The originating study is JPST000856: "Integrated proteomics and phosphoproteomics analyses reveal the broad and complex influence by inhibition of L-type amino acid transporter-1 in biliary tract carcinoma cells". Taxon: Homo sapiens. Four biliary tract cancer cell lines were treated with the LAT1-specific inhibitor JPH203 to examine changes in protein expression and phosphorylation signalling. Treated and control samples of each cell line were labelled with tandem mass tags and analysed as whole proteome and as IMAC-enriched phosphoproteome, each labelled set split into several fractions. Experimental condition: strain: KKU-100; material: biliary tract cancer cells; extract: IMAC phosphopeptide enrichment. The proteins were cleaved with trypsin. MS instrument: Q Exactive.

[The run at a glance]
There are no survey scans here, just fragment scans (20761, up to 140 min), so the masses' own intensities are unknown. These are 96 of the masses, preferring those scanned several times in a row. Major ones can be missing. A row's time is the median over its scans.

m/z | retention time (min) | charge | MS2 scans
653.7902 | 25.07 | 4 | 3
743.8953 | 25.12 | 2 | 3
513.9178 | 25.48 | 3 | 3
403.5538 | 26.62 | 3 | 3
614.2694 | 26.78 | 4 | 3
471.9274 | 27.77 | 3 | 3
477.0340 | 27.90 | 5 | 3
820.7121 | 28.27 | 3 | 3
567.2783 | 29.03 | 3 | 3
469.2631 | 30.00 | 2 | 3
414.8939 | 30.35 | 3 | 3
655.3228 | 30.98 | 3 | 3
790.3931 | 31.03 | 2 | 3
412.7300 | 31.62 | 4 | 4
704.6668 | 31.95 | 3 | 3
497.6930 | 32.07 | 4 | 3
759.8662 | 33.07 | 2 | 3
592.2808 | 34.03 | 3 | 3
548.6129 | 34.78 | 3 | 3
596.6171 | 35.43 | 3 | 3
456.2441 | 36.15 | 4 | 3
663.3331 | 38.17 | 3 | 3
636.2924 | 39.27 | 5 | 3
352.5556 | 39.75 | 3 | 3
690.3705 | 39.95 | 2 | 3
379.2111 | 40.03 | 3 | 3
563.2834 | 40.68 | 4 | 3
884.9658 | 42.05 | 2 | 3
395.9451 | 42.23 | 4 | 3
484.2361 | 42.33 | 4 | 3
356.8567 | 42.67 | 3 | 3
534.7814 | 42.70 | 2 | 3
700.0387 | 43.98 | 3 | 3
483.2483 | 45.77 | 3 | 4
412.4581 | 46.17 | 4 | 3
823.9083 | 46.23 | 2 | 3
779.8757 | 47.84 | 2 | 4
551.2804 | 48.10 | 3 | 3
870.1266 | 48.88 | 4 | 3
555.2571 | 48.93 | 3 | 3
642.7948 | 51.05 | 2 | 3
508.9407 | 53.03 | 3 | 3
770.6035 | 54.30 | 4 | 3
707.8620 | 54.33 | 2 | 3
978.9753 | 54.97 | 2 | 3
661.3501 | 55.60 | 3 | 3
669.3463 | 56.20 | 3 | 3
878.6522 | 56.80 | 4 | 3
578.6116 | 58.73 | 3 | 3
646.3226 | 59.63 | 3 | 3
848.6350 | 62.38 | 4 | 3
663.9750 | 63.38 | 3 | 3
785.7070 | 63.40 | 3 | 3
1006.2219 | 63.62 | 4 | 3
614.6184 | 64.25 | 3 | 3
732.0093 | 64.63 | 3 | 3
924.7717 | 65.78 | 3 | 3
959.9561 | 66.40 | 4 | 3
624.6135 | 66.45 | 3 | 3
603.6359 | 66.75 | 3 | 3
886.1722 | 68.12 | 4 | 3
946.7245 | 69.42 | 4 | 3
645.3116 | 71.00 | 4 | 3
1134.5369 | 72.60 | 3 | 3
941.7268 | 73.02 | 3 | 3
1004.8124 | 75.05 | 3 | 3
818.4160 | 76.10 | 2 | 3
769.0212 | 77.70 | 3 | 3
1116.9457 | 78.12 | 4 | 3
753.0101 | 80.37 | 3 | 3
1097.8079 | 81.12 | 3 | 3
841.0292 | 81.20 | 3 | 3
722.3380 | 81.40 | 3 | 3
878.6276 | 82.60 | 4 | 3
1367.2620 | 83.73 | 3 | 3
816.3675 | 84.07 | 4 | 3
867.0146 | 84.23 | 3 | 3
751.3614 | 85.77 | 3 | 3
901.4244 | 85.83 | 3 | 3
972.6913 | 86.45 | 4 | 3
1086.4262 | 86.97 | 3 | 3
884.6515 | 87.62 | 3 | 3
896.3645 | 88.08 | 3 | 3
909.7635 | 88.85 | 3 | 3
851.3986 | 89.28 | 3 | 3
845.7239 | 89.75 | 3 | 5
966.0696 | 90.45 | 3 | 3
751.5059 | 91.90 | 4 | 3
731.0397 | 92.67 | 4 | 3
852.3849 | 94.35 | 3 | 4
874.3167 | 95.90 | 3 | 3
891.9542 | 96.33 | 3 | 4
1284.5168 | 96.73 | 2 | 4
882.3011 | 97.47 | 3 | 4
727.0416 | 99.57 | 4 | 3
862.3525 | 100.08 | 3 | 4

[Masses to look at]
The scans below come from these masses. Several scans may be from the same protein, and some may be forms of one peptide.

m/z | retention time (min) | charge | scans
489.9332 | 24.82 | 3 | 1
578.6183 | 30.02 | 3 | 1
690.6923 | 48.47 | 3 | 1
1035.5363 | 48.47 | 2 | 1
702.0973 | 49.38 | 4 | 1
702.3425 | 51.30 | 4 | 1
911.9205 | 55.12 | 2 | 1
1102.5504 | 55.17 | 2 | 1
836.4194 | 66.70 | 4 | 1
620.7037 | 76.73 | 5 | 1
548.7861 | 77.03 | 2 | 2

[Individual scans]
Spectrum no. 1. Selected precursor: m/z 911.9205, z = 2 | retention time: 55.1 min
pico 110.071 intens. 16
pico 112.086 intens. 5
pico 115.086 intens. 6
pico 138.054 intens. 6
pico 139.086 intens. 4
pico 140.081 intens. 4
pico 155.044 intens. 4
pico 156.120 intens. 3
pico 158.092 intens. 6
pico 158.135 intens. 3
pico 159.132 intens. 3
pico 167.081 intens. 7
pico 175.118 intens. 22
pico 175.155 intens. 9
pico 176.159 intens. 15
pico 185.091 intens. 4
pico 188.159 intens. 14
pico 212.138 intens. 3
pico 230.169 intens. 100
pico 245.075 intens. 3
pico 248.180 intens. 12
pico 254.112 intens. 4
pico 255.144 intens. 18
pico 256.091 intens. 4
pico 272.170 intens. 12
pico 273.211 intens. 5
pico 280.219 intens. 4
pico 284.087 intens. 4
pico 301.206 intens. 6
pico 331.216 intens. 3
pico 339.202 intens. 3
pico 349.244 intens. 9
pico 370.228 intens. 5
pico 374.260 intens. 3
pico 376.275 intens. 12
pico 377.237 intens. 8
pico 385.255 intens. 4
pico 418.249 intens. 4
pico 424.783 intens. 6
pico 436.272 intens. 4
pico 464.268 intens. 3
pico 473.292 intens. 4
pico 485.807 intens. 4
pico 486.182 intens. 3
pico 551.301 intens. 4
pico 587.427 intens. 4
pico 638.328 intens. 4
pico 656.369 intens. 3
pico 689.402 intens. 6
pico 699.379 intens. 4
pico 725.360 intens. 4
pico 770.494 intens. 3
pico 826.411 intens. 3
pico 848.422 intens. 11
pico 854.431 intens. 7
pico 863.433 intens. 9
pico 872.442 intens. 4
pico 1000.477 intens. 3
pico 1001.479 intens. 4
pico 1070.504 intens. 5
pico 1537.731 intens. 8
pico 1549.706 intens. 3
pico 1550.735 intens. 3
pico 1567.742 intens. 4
Possible sequences:
1. [+229.1629]-FSSSSTSSS[+79.9663]PSSLPR (confidence 0.90)
Identified fragments: 175.12: y1, 272.17: y2, 385.26: y3, 656.37: y6, 377.24: b1, 464.27: b2, 551.30: b3, 638.33: b4, 725.36: b5, 826.41: b6, 1000.48: b8, 158.09: y1-NH3, 255.14: y2-NH3, 1550.74: b14-H3PO4, 349.24: a1, 436.27: a2, 112.09: imm R-NH3, 230.17: tag ion, 1001.48: b8 iso1

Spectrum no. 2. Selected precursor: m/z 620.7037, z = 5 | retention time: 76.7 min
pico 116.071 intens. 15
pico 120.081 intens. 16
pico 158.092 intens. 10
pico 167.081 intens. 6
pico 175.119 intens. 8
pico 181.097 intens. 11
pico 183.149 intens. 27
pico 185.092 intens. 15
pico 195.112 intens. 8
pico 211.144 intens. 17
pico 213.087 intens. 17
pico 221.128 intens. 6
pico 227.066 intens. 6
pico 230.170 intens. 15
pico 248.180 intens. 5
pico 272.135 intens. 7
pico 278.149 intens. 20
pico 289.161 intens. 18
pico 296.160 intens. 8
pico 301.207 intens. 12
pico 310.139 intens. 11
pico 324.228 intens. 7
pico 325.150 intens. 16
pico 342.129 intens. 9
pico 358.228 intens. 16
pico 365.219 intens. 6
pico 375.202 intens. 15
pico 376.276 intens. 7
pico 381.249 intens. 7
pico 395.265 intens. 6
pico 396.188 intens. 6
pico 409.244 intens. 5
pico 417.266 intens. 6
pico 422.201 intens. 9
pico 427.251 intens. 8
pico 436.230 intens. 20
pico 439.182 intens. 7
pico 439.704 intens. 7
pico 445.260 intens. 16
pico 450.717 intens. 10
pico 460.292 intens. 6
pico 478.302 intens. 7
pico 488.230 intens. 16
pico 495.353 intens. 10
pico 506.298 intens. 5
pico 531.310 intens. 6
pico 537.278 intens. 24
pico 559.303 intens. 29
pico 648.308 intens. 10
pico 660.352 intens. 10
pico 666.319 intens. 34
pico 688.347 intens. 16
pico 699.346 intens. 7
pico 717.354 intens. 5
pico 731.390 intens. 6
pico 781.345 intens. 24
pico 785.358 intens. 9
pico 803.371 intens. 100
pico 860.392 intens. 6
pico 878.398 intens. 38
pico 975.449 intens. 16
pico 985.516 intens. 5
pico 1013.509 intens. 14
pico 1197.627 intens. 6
Possible sequences:
1. [+229.1629]-AGSNEDPILAPSGT[+79.9663]PPPTIPPDETFGGR (confidence 0.60)
2. [+229.1629]-AGSNEDPILAPS[+79.9663]GTPPPTIPPDETFGGR (confidence 0.20)
3. [+229.1629]-AGSNEDPILAPSGTPPPT[+79.9663]IPPDETFGGR (confidence 0.15)
The fragments leave the site open.
Identified fragments under the best match: 175.12: y1, 289.16: y3, 436.23: y4, 537.28: y5, 666.32: y6, 781.35: y7, 878.40: y8, 439.70: y8 2+, 975.45: y9, 488.23: y9 2+, 301.21: b1, 358.23: b2, 445.26: b3, 559.30: b4, 688.35: b5, 803.37: b6, 1013.51: b8, 1197.63: b10, 158.09: y1-NH3, 272.14: y3-NH3, 648.31: y6-H2O, 325.15: y6-NH3 2+, 860.39: y8-H2O, 427.25: b3-H2O, 785.36: b6-H2O, 417.27: a3, 531.31: a4, 660.35: a5, 985.52: a8, 167.08: internal PS-H2O, 183.15: internal PI-CO, 185.09: internal PS, 195.11: internal PP, 211.14: internal PI, 213.09: internal DP, 278.15: internal PPT-H2O, 296.16: internal PPT, 310.14: internal PPD, 324.23: internal PIL, 342.13: internal EDP, 395.27: internal PILA, 409.24: internal PPTI, 439.18: internal PPDE, 506.30: internal PPPTI, 120.08: imm F, 230.17: tag ion

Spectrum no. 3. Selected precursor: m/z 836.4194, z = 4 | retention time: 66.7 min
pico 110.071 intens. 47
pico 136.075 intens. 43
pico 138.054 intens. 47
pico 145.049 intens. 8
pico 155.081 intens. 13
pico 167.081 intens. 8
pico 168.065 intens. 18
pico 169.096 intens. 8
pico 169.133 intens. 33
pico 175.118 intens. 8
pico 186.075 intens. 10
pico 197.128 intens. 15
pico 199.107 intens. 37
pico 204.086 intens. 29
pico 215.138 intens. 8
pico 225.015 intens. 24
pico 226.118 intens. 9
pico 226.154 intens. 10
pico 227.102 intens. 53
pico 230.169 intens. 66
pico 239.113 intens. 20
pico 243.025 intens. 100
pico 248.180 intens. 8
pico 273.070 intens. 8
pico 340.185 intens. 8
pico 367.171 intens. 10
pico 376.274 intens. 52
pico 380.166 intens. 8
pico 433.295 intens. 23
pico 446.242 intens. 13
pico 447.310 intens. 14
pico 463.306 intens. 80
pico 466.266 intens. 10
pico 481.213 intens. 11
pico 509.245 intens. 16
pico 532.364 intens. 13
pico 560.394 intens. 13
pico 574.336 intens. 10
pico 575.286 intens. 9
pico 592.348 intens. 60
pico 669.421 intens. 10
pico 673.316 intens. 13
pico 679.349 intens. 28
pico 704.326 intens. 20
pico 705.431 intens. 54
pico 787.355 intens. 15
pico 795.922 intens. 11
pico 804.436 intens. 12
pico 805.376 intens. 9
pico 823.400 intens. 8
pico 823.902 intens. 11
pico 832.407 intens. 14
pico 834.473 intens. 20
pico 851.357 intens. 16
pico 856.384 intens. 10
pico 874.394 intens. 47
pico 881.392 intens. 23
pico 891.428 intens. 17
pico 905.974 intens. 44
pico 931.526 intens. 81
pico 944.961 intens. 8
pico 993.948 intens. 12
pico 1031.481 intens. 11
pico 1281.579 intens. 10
Possible sequences:
1. [+229.1629]-SEEETS[+79.9663]PLVTHQNPAGPVASAPELESK[+229.1629] (confidence 0.95)
Identified fragments: 376.27: y1, 463.31: y2, 592.35: y3, 705.43: y4, 834.47: y5, 931.53: y6, 466.27: y6 2+, 446.24: b2, 575.29: b3, 704.33: b4, 805.38: b5, 1281.58: b9, 881.39: b13 2+, 993.95: b16 2+, 574.34: y3-H2O, 874.39: b6-H3PO4, 832.41: b13-H3PO4 2+, 944.96: b16-H3PO4 2+, 155.08: internal GP, 169.10: internal PA, 169.13: internal PV-CO, 197.13: internal PV, 199.11: internal PE-CO, 226.12: internal PAG, 227.10: internal PE, 239.11: internal TH, 340.19: internal PEL, 367.17: internal THQ, 380.17: internal HQN, 481.21: internal THQN, 110.07: imm H, 230.17: tag ion

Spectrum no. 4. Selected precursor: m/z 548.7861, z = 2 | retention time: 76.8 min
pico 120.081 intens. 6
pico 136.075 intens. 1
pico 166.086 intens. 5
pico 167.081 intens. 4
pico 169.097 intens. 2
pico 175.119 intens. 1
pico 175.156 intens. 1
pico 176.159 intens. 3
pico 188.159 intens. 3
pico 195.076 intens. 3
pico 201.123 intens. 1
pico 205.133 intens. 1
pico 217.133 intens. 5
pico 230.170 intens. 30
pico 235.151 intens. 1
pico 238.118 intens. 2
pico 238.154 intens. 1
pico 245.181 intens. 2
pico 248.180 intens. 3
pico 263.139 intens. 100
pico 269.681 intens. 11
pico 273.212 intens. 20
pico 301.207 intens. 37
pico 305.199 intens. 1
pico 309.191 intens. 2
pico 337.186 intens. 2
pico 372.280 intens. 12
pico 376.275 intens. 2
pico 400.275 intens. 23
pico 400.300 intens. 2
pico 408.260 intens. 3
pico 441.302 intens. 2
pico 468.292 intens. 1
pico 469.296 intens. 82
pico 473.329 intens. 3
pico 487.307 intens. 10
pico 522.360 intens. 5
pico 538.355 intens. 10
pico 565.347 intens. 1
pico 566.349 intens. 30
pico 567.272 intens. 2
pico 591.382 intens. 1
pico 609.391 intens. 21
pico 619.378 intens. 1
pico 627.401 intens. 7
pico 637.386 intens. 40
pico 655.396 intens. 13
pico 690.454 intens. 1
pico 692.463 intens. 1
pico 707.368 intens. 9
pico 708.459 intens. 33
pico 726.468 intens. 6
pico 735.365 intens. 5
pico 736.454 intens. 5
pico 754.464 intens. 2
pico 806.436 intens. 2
Possible sequences:
1. [+229.1629]-AVS[+79.9663]PAVPF (confidence 0.99)
Identified fragments: 166.09: y1, 263.14: y2, 301.21: b1, 400.28: b2, 567.27: b3, 735.37: b5, 469.30: b3-H3PO4, 566.35: b4-H3PO4, 637.39: b5-H3PO4, 736.45: b6-H3PO4, 273.21: a1, 372.28: a2, 707.37: a5, 169.10: internal PA, 120.08: imm F, 230.17: tag ion

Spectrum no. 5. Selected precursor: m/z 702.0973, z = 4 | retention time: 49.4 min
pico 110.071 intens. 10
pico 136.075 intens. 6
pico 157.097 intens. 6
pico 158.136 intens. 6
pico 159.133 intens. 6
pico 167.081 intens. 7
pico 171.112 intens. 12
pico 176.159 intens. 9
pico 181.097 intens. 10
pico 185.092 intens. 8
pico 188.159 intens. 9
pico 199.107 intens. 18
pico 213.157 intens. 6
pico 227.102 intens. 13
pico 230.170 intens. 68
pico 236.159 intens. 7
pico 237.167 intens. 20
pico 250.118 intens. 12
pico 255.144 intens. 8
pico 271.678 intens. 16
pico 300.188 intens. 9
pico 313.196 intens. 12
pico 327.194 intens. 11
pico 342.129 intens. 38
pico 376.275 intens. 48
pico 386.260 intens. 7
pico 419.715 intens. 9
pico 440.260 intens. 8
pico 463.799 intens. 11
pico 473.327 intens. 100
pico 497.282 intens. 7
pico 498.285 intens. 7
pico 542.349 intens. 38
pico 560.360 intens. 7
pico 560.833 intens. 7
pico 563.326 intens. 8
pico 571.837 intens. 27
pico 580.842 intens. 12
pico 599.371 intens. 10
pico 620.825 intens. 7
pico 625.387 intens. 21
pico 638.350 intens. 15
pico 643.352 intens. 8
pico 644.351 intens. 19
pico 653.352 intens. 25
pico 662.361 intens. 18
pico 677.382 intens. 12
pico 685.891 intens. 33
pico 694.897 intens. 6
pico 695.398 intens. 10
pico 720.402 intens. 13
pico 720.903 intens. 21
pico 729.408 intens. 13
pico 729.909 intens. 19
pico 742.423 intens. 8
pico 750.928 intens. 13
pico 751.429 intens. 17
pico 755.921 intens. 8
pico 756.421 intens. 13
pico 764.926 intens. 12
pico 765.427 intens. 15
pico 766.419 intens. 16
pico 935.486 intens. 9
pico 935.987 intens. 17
Possible sequences:
1. [+229.1629]-RK[+229.1629]NS[+79.9663]TDLDSAPEDPTS[+79.9663]PK[+229.1629] (confidence 0.85)
2. [+229.1629]-RK[+229.1629]NST[+79.9663]DLDSAPEDPTS[+79.9663]PK[+229.1629] (confidence 0.05)
The fragments leave the site open.
Identified fragments under the best match: 376.28: y1, 473.33: y2, 237.17: y2 2+, 419.72: y5 2+, 620.83: b6 2+, 542.35: y3-H3PO4, 271.68: y3-H3PO4 2+, 463.80: b4-H3PO4 2+, 571.84: b6-H3PO4 2+, 685.89: b8-H3PO4 2+, 729.41: b9-H3PO4 2+, 764.93: b10-H3PO4 2+, 935.49: b13-H3PO4 2+, 342.13: internal PED, 230.17: tag ion, 729.91: b9-H3PO4 2+ iso1, 765.43: b10-H3PO4 2+ iso1, 935.99: b13-H3PO4 2+ iso1

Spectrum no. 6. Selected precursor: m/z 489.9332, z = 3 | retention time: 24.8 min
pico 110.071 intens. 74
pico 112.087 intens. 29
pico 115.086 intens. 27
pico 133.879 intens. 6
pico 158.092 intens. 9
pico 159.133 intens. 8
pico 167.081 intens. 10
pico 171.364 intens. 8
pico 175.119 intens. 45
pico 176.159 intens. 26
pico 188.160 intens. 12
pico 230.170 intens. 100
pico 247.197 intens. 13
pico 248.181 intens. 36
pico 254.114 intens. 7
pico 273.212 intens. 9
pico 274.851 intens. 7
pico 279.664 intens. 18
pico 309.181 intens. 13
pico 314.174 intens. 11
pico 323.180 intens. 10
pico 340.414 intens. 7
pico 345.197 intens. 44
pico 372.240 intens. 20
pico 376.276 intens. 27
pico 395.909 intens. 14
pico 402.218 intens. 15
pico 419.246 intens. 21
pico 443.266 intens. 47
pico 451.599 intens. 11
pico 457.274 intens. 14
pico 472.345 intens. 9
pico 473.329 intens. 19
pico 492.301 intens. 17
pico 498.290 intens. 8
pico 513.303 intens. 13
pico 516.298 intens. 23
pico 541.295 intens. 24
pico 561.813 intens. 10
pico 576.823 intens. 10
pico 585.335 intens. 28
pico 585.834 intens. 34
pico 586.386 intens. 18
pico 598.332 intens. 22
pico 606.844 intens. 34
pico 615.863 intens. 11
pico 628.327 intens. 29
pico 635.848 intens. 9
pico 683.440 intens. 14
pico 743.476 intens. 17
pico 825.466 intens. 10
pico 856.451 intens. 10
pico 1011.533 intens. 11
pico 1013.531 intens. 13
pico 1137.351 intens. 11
Possible sequences:
1. [+229.1629]-DGRS[+79.9663]PNK[+229.1629]R (confidence 0.99)
Identified fragments: 175.12: y1, 743.48: y4, 372.24: y4 2+, 345.20: b1, 402.22: b2, 279.66: b3 2+, 158.09: y1-NH3, 541.30: b3-NH3, 314.17: b4-H3PO4 2+, 457.27: precursor-H3PO4 3+, 112.09: imm R-NH3, 230.17: tag ion

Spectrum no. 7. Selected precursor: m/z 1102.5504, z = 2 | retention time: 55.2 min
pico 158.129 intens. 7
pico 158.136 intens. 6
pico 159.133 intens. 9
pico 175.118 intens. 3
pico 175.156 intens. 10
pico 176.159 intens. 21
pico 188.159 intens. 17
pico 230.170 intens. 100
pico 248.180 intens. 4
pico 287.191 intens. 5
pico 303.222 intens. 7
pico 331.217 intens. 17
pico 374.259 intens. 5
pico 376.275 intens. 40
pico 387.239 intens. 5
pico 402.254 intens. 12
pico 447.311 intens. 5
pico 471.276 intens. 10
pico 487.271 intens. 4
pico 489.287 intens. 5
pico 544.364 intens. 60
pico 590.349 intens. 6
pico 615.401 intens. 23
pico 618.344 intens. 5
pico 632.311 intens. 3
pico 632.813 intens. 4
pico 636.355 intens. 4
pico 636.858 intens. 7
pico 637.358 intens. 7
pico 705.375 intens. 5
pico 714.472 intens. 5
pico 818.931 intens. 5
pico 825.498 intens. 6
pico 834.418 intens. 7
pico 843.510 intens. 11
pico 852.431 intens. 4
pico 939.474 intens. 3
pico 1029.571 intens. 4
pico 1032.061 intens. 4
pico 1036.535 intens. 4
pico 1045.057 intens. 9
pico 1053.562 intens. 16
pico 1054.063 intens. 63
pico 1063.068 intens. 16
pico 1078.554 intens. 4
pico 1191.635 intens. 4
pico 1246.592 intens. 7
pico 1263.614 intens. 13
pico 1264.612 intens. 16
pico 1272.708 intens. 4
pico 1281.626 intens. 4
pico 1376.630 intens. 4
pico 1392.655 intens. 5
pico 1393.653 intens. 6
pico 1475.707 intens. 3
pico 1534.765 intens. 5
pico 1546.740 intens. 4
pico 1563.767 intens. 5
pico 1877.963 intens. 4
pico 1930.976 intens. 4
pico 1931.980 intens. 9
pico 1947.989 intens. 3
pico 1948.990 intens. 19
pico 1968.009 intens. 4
Possible sequences:
1. [+229.1629]-TASFS[+79.9663]ESRADEVAPAK[+229.1629] (confidence 0.85)
2. [+229.1629]-TASFSES[+79.9663]RADEVAPAK[+229.1629] (confidence 0.10)
The fragments leave the site open.
Identified fragments under the best match: 376.28: y1, 447.31: y2, 544.36: y3, 615.40: y4, 714.47: y5, 843.51: y6, 1029.57: y8, 1272.71: y10, 636.86: y10 2+, 331.22: b1, 402.25: b2, 489.29: b3, 636.36: b4, 825.50: y6-H2O, 471.28: b3-H2O, 618.34: b4-H2O, 705.38: b5-H3PO4, 834.42: b6-H3PO4, 1263.61: b10-H3PO4, 632.31: b10-H3PO4 2+, 1392.66: b11-H3PO4, 303.22: a1, 374.26: a2, 1053.56: precursor-H3PO4 2+, 230.17: tag ion, 632.81: b10-H3PO4 2+ iso1, 637.36: y10 2+ iso1, 1264.61: b10-H3PO4 iso1, 1393.65: b11-H3PO4 iso1

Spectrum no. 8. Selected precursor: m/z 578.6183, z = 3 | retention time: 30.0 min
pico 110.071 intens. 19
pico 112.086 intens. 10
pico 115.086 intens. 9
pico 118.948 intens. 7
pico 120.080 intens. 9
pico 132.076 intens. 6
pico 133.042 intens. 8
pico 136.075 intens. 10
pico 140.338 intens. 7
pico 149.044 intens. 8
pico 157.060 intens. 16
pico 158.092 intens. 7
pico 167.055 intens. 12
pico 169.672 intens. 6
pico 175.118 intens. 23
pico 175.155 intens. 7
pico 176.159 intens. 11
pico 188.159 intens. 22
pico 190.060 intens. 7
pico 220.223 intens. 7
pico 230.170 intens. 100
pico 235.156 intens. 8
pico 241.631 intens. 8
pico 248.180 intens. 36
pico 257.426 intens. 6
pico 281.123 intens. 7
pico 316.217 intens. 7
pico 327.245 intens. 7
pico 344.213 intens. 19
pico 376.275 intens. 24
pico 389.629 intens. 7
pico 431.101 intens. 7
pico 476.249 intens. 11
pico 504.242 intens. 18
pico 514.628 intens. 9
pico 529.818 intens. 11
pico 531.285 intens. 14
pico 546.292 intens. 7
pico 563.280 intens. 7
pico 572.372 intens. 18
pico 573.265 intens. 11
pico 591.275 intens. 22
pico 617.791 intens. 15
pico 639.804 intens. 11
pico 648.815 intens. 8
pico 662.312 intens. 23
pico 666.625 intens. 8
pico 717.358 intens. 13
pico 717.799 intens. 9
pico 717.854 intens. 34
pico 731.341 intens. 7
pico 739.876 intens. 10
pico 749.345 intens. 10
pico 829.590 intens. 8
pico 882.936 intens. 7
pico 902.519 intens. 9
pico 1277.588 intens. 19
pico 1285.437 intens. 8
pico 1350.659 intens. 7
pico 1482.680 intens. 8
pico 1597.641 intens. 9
Possible sequences:
1. [+229.1629]-NC[+57.0215]SASTS[+79.9663]QGRK[+229.1629] (confidence 0.50)
2. [+229.1629]-NC[+57.0215]SAST[+79.9663]SQGRK[+229.1629] (confidence 0.40)
3. [+229.1629]-NC[+57.0215]SAS[+79.9663]TSQGRK[+229.1629] (confidence 0.05)
The fragments leave the site open.
Identified fragments under the best match: 376.28: y1, 344.21: b1, 504.24: b2, 591.28: b3, 662.31: b4, 749.35: b5, 572.37: y3-NH3, 573.27: b3-H2O, 316.22: a1, 476.25: a2, 563.28: a3, 112.09: imm R-NH3, 133.04: imm C(cam), 230.17: tag ion

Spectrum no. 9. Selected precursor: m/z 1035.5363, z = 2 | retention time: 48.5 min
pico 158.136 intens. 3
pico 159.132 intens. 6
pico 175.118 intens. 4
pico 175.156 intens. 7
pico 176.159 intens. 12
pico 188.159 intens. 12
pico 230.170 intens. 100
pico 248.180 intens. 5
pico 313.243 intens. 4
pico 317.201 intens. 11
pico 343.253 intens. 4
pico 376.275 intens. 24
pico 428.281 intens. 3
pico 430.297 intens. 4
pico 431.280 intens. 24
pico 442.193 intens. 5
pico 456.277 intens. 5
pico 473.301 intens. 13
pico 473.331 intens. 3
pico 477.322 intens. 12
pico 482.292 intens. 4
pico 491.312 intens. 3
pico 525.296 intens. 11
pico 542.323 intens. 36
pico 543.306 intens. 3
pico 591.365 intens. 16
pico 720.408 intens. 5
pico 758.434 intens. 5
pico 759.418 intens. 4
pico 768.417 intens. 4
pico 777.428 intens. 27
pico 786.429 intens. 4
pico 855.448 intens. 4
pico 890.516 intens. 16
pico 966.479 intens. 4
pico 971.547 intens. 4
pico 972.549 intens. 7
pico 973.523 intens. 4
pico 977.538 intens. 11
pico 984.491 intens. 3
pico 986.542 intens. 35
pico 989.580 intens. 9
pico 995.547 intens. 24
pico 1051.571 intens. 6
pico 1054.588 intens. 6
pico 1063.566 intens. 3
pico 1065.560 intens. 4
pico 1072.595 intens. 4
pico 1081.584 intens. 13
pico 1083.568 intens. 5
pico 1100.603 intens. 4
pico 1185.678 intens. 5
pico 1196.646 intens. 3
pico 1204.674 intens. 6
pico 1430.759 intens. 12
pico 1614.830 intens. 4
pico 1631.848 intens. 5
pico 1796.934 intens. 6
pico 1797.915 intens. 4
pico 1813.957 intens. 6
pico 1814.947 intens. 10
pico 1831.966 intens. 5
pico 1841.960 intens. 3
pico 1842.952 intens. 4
Possible sequences:
1. [+229.1629]-SRS[+79.9663]PESQVIGENTK[+229.1629] (confidence 0.90)
2. [+229.1629]-SRSPES[+79.9663]QVIGENTK[+229.1629] (confidence 0.05)
The fragments leave the site open.
Identified fragments under the best match: 376.28: y1, 477.32: y2, 591.37: y3, 720.41: y4, 777.43: y5, 890.52: y6, 989.58: y7, 1204.67: y9, 1430.76: y11, 317.20: b1, 473.30: b2, 759.42: y5-H2O, 972.55: y7-NH3, 1100.60: y8-NH3, 456.28: b2-NH3, 542.32: b3-H3PO4, 768.42: b5-H3PO4, 855.45: b6-H3PO4, 986.54: precursor-H3PO4 2+, 442.19: internal PESQ, 230.17: tag ion

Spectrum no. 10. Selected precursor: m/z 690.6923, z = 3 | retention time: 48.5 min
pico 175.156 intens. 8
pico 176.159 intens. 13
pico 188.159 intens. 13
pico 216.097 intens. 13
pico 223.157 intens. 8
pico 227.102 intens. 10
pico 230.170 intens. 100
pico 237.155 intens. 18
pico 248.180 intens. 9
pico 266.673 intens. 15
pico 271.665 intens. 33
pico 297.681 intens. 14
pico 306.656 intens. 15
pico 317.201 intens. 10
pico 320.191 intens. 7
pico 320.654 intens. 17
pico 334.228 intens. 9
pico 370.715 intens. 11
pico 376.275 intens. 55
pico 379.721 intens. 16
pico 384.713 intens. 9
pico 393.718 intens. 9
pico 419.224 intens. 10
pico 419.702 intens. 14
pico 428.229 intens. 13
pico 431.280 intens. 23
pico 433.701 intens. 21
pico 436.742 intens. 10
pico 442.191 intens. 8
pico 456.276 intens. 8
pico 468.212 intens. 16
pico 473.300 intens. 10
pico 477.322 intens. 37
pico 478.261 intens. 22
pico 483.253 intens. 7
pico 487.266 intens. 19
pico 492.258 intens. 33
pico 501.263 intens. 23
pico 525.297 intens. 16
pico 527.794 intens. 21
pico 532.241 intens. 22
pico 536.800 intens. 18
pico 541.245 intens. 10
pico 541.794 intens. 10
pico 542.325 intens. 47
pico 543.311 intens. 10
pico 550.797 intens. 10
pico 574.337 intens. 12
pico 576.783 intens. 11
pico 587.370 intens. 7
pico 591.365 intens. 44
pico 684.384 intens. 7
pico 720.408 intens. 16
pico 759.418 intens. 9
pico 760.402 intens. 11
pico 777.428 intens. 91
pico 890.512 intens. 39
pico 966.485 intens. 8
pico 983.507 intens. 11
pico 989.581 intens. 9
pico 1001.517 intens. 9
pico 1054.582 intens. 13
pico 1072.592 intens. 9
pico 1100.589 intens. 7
Same neutral mass as scan 9, at another charge and at about the same time. Shared peaks include that scan's b2, y1, y2, y3, y4, y5, y6 and y7.
Possible sequences:
1. [+229.1629]-SRS[+79.9663]PESQVIGENTK[+229.1629] (confidence 0.99)
Identified fragments: 376.28: y1, 477.32: y2, 591.37: y3, 720.41: y4, 777.43: y5, 890.51: y6, 989.58: y7, 317.20: b1, 473.30: b2, 237.16: b2 2+, 320.65: b3 2+, 433.70: b5 2+, 541.25: b7 2+, 574.34: y3-NH3, 759.42: y5-H2O, 760.40: y5-NH3, 456.28: b2-NH3, 542.33: b3-H3PO4, 271.67: b3-H3PO4 2+, 320.19: b4-H3PO4 2+, 384.71: b5-H3PO4 2+, 428.23: b6-H3PO4 2+, 468.21: b6-H2O 2+, 983.51: b7-H3PO4, 492.26: b7-H3PO4 2+, 532.24: b7-H2O 2+, 541.79: b8-H3PO4 2+, 216.10: internal SQ, 227.10: internal PE, 442.19: internal PESQ, 230.17: tag ion

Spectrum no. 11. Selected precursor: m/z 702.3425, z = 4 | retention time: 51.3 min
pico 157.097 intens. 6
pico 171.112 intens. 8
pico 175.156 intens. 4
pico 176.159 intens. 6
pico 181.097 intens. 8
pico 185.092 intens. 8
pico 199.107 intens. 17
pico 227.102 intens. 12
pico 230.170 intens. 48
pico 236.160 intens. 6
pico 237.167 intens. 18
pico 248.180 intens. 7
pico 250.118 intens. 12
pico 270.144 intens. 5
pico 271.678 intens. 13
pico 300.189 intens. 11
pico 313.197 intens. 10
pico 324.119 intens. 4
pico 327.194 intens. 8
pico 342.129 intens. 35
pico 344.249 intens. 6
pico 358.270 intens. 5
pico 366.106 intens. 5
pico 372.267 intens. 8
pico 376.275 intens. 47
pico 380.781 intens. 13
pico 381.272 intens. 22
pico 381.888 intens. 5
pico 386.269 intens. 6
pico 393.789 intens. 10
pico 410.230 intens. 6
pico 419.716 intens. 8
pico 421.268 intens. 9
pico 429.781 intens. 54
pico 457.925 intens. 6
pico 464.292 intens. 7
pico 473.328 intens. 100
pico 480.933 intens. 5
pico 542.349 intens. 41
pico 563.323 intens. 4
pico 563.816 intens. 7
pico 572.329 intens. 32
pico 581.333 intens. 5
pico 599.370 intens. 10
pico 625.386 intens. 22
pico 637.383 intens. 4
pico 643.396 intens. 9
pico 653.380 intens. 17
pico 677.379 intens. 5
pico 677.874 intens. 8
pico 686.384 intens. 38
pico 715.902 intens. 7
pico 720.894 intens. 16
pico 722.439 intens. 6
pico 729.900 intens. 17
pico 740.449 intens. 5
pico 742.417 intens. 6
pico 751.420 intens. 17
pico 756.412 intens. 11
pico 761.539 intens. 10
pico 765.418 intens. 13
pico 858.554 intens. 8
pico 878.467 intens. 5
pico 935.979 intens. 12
Relative to scan 5, the neutral mass is about 0.98 Da heavier. Recurring here: that scan's y1, y2, y2 2+ and y5 2+.
Possible sequences:
1. [+229.1629]-RK[+229.1629]N[+0.9840]S[+79.9663]TDLDSAPEDPTS[+79.9663]PK[+229.1629] (confidence 0.85)
2. anything else (confidence 0.15)
Identified fragments: 376.28: y1, 473.33: y2, 237.17: y2 2+, 419.72: y5 2+, 386.27: b1, 372.27: b2 2+, 858.55: b3, 429.78: b3 2+, 542.35: y3-H3PO4, 271.68: y3-H3PO4 2+, 643.40: y4-H3PO4, 740.45: y5-H3PO4, 421.27: b3-NH3 2+, 464.29: b4-H3PO4 2+, 572.33: b6-H3PO4 2+, 686.38: b8-H3PO4 2+, 729.90: b9-H3PO4 2+, 765.42: b10-H3PO4 2+, 878.47: b12-H3PO4 2+, 935.98: b13-H3PO4 2+, 171.11: internal PT-CO, 181.10: internal PT-H2O, 199.11: internal PT, 227.10: internal PE, 324.12: internal PED-H2O, 342.13: internal PED, 366.11: internal PTS[+79.9663], 230.17: tag ion

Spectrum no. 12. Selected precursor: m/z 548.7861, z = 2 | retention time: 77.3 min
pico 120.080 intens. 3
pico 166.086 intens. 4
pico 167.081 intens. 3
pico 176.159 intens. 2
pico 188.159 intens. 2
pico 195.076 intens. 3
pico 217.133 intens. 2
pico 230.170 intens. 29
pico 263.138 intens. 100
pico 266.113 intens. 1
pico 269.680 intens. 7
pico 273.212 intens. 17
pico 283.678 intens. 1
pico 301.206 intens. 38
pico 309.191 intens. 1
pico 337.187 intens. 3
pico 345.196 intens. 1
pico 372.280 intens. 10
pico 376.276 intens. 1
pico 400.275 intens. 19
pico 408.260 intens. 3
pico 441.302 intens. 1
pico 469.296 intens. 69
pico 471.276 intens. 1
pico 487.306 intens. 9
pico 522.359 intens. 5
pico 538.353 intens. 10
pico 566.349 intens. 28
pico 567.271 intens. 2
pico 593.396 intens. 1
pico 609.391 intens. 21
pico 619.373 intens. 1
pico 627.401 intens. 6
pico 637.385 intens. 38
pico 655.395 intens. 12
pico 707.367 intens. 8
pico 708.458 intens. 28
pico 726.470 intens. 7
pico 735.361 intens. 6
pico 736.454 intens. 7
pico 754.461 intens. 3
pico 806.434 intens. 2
Same precursor as scan 4. Shared peaks include scan 4's b1, b2, b3, b5, y1 and y2.
Possible sequences:
1. [+229.1629]-AVS[+79.9663]PAVPF (confidence 0.99)
Identified fragments: 166.09: y1, 263.14: y2, 301.21: b1, 400.28: b2, 567.27: b3, 735.36: b5, 469.30: b3-H3PO4, 566.35: b4-H3PO4, 637.39: b5-H3PO4, 736.45: b6-H3PO4, 273.21: a1, 372.28: a2, 707.37: a5, 120.08: imm F, 230.17: tag ion

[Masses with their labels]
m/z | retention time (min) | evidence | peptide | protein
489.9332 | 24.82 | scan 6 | [+229.1629]-DGRS[+79.9663]PNK[+229.1629]R | CIC
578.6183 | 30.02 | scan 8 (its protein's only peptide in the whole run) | [+229.1629]-NC[+57.0215]SASTS[+79.9663]QGRK[+229.1629] (site uncertain) | ARL6IP4 (rests on one peptide)
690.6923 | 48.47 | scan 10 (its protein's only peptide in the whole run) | [+229.1629]-SRS[+79.9663]PESQVIGENTK[+229.1629] | ZRANB2 (rests on one peptide)
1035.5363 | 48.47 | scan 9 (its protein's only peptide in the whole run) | [+229.1629]-SRS[+79.9663]PESQVIGENTK[+229.1629] (site uncertain) | ZRANB2 (rests on one peptide)
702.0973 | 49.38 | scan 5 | [+229.1629]-RK[+229.1629]NS[+79.9663]TDLDSAPEDPTS[+79.9663]PK[+229.1629] (site uncertain) | CIC
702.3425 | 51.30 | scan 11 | [+229.1629]-RK[+229.1629]N[+0.9840]S[+79.9663]TDLDSAPEDPTS[+79.9663]PK[+229.1629] | CIC
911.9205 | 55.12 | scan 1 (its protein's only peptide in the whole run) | [+229.1629]-FSSSSTSSS[+79.9663]PSSLPR | DDIT4 (rests on one peptide)
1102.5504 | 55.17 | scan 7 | [+229.1629]-TASFS[+79.9663]ESRADEVAPAK[+229.1629] (site uncertain) | ACLY
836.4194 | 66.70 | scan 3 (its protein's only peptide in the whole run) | [+229.1629]-SEEETS[+79.9663]PLVTHQNPAGPVASAPELESK[+229.1629] | SLC1A4 (rests on one peptide)
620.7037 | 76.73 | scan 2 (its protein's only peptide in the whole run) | [+229.1629]-AGSNEDPILAPSGT[+79.9663]PPPTIPPDETFGGR (site uncertain) | PELP1 (rests on one peptide)
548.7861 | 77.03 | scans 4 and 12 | [+229.1629]-AVS[+79.9663]PAVPF | CIC

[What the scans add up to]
- Scans 4, 5, 6, 11 and 12: 3 peptides of Protein capicua homolog (CIC, Q96RK0). These scans cover residues 766-773, 1097-1104 and 2303-2320 of its 2517 residues.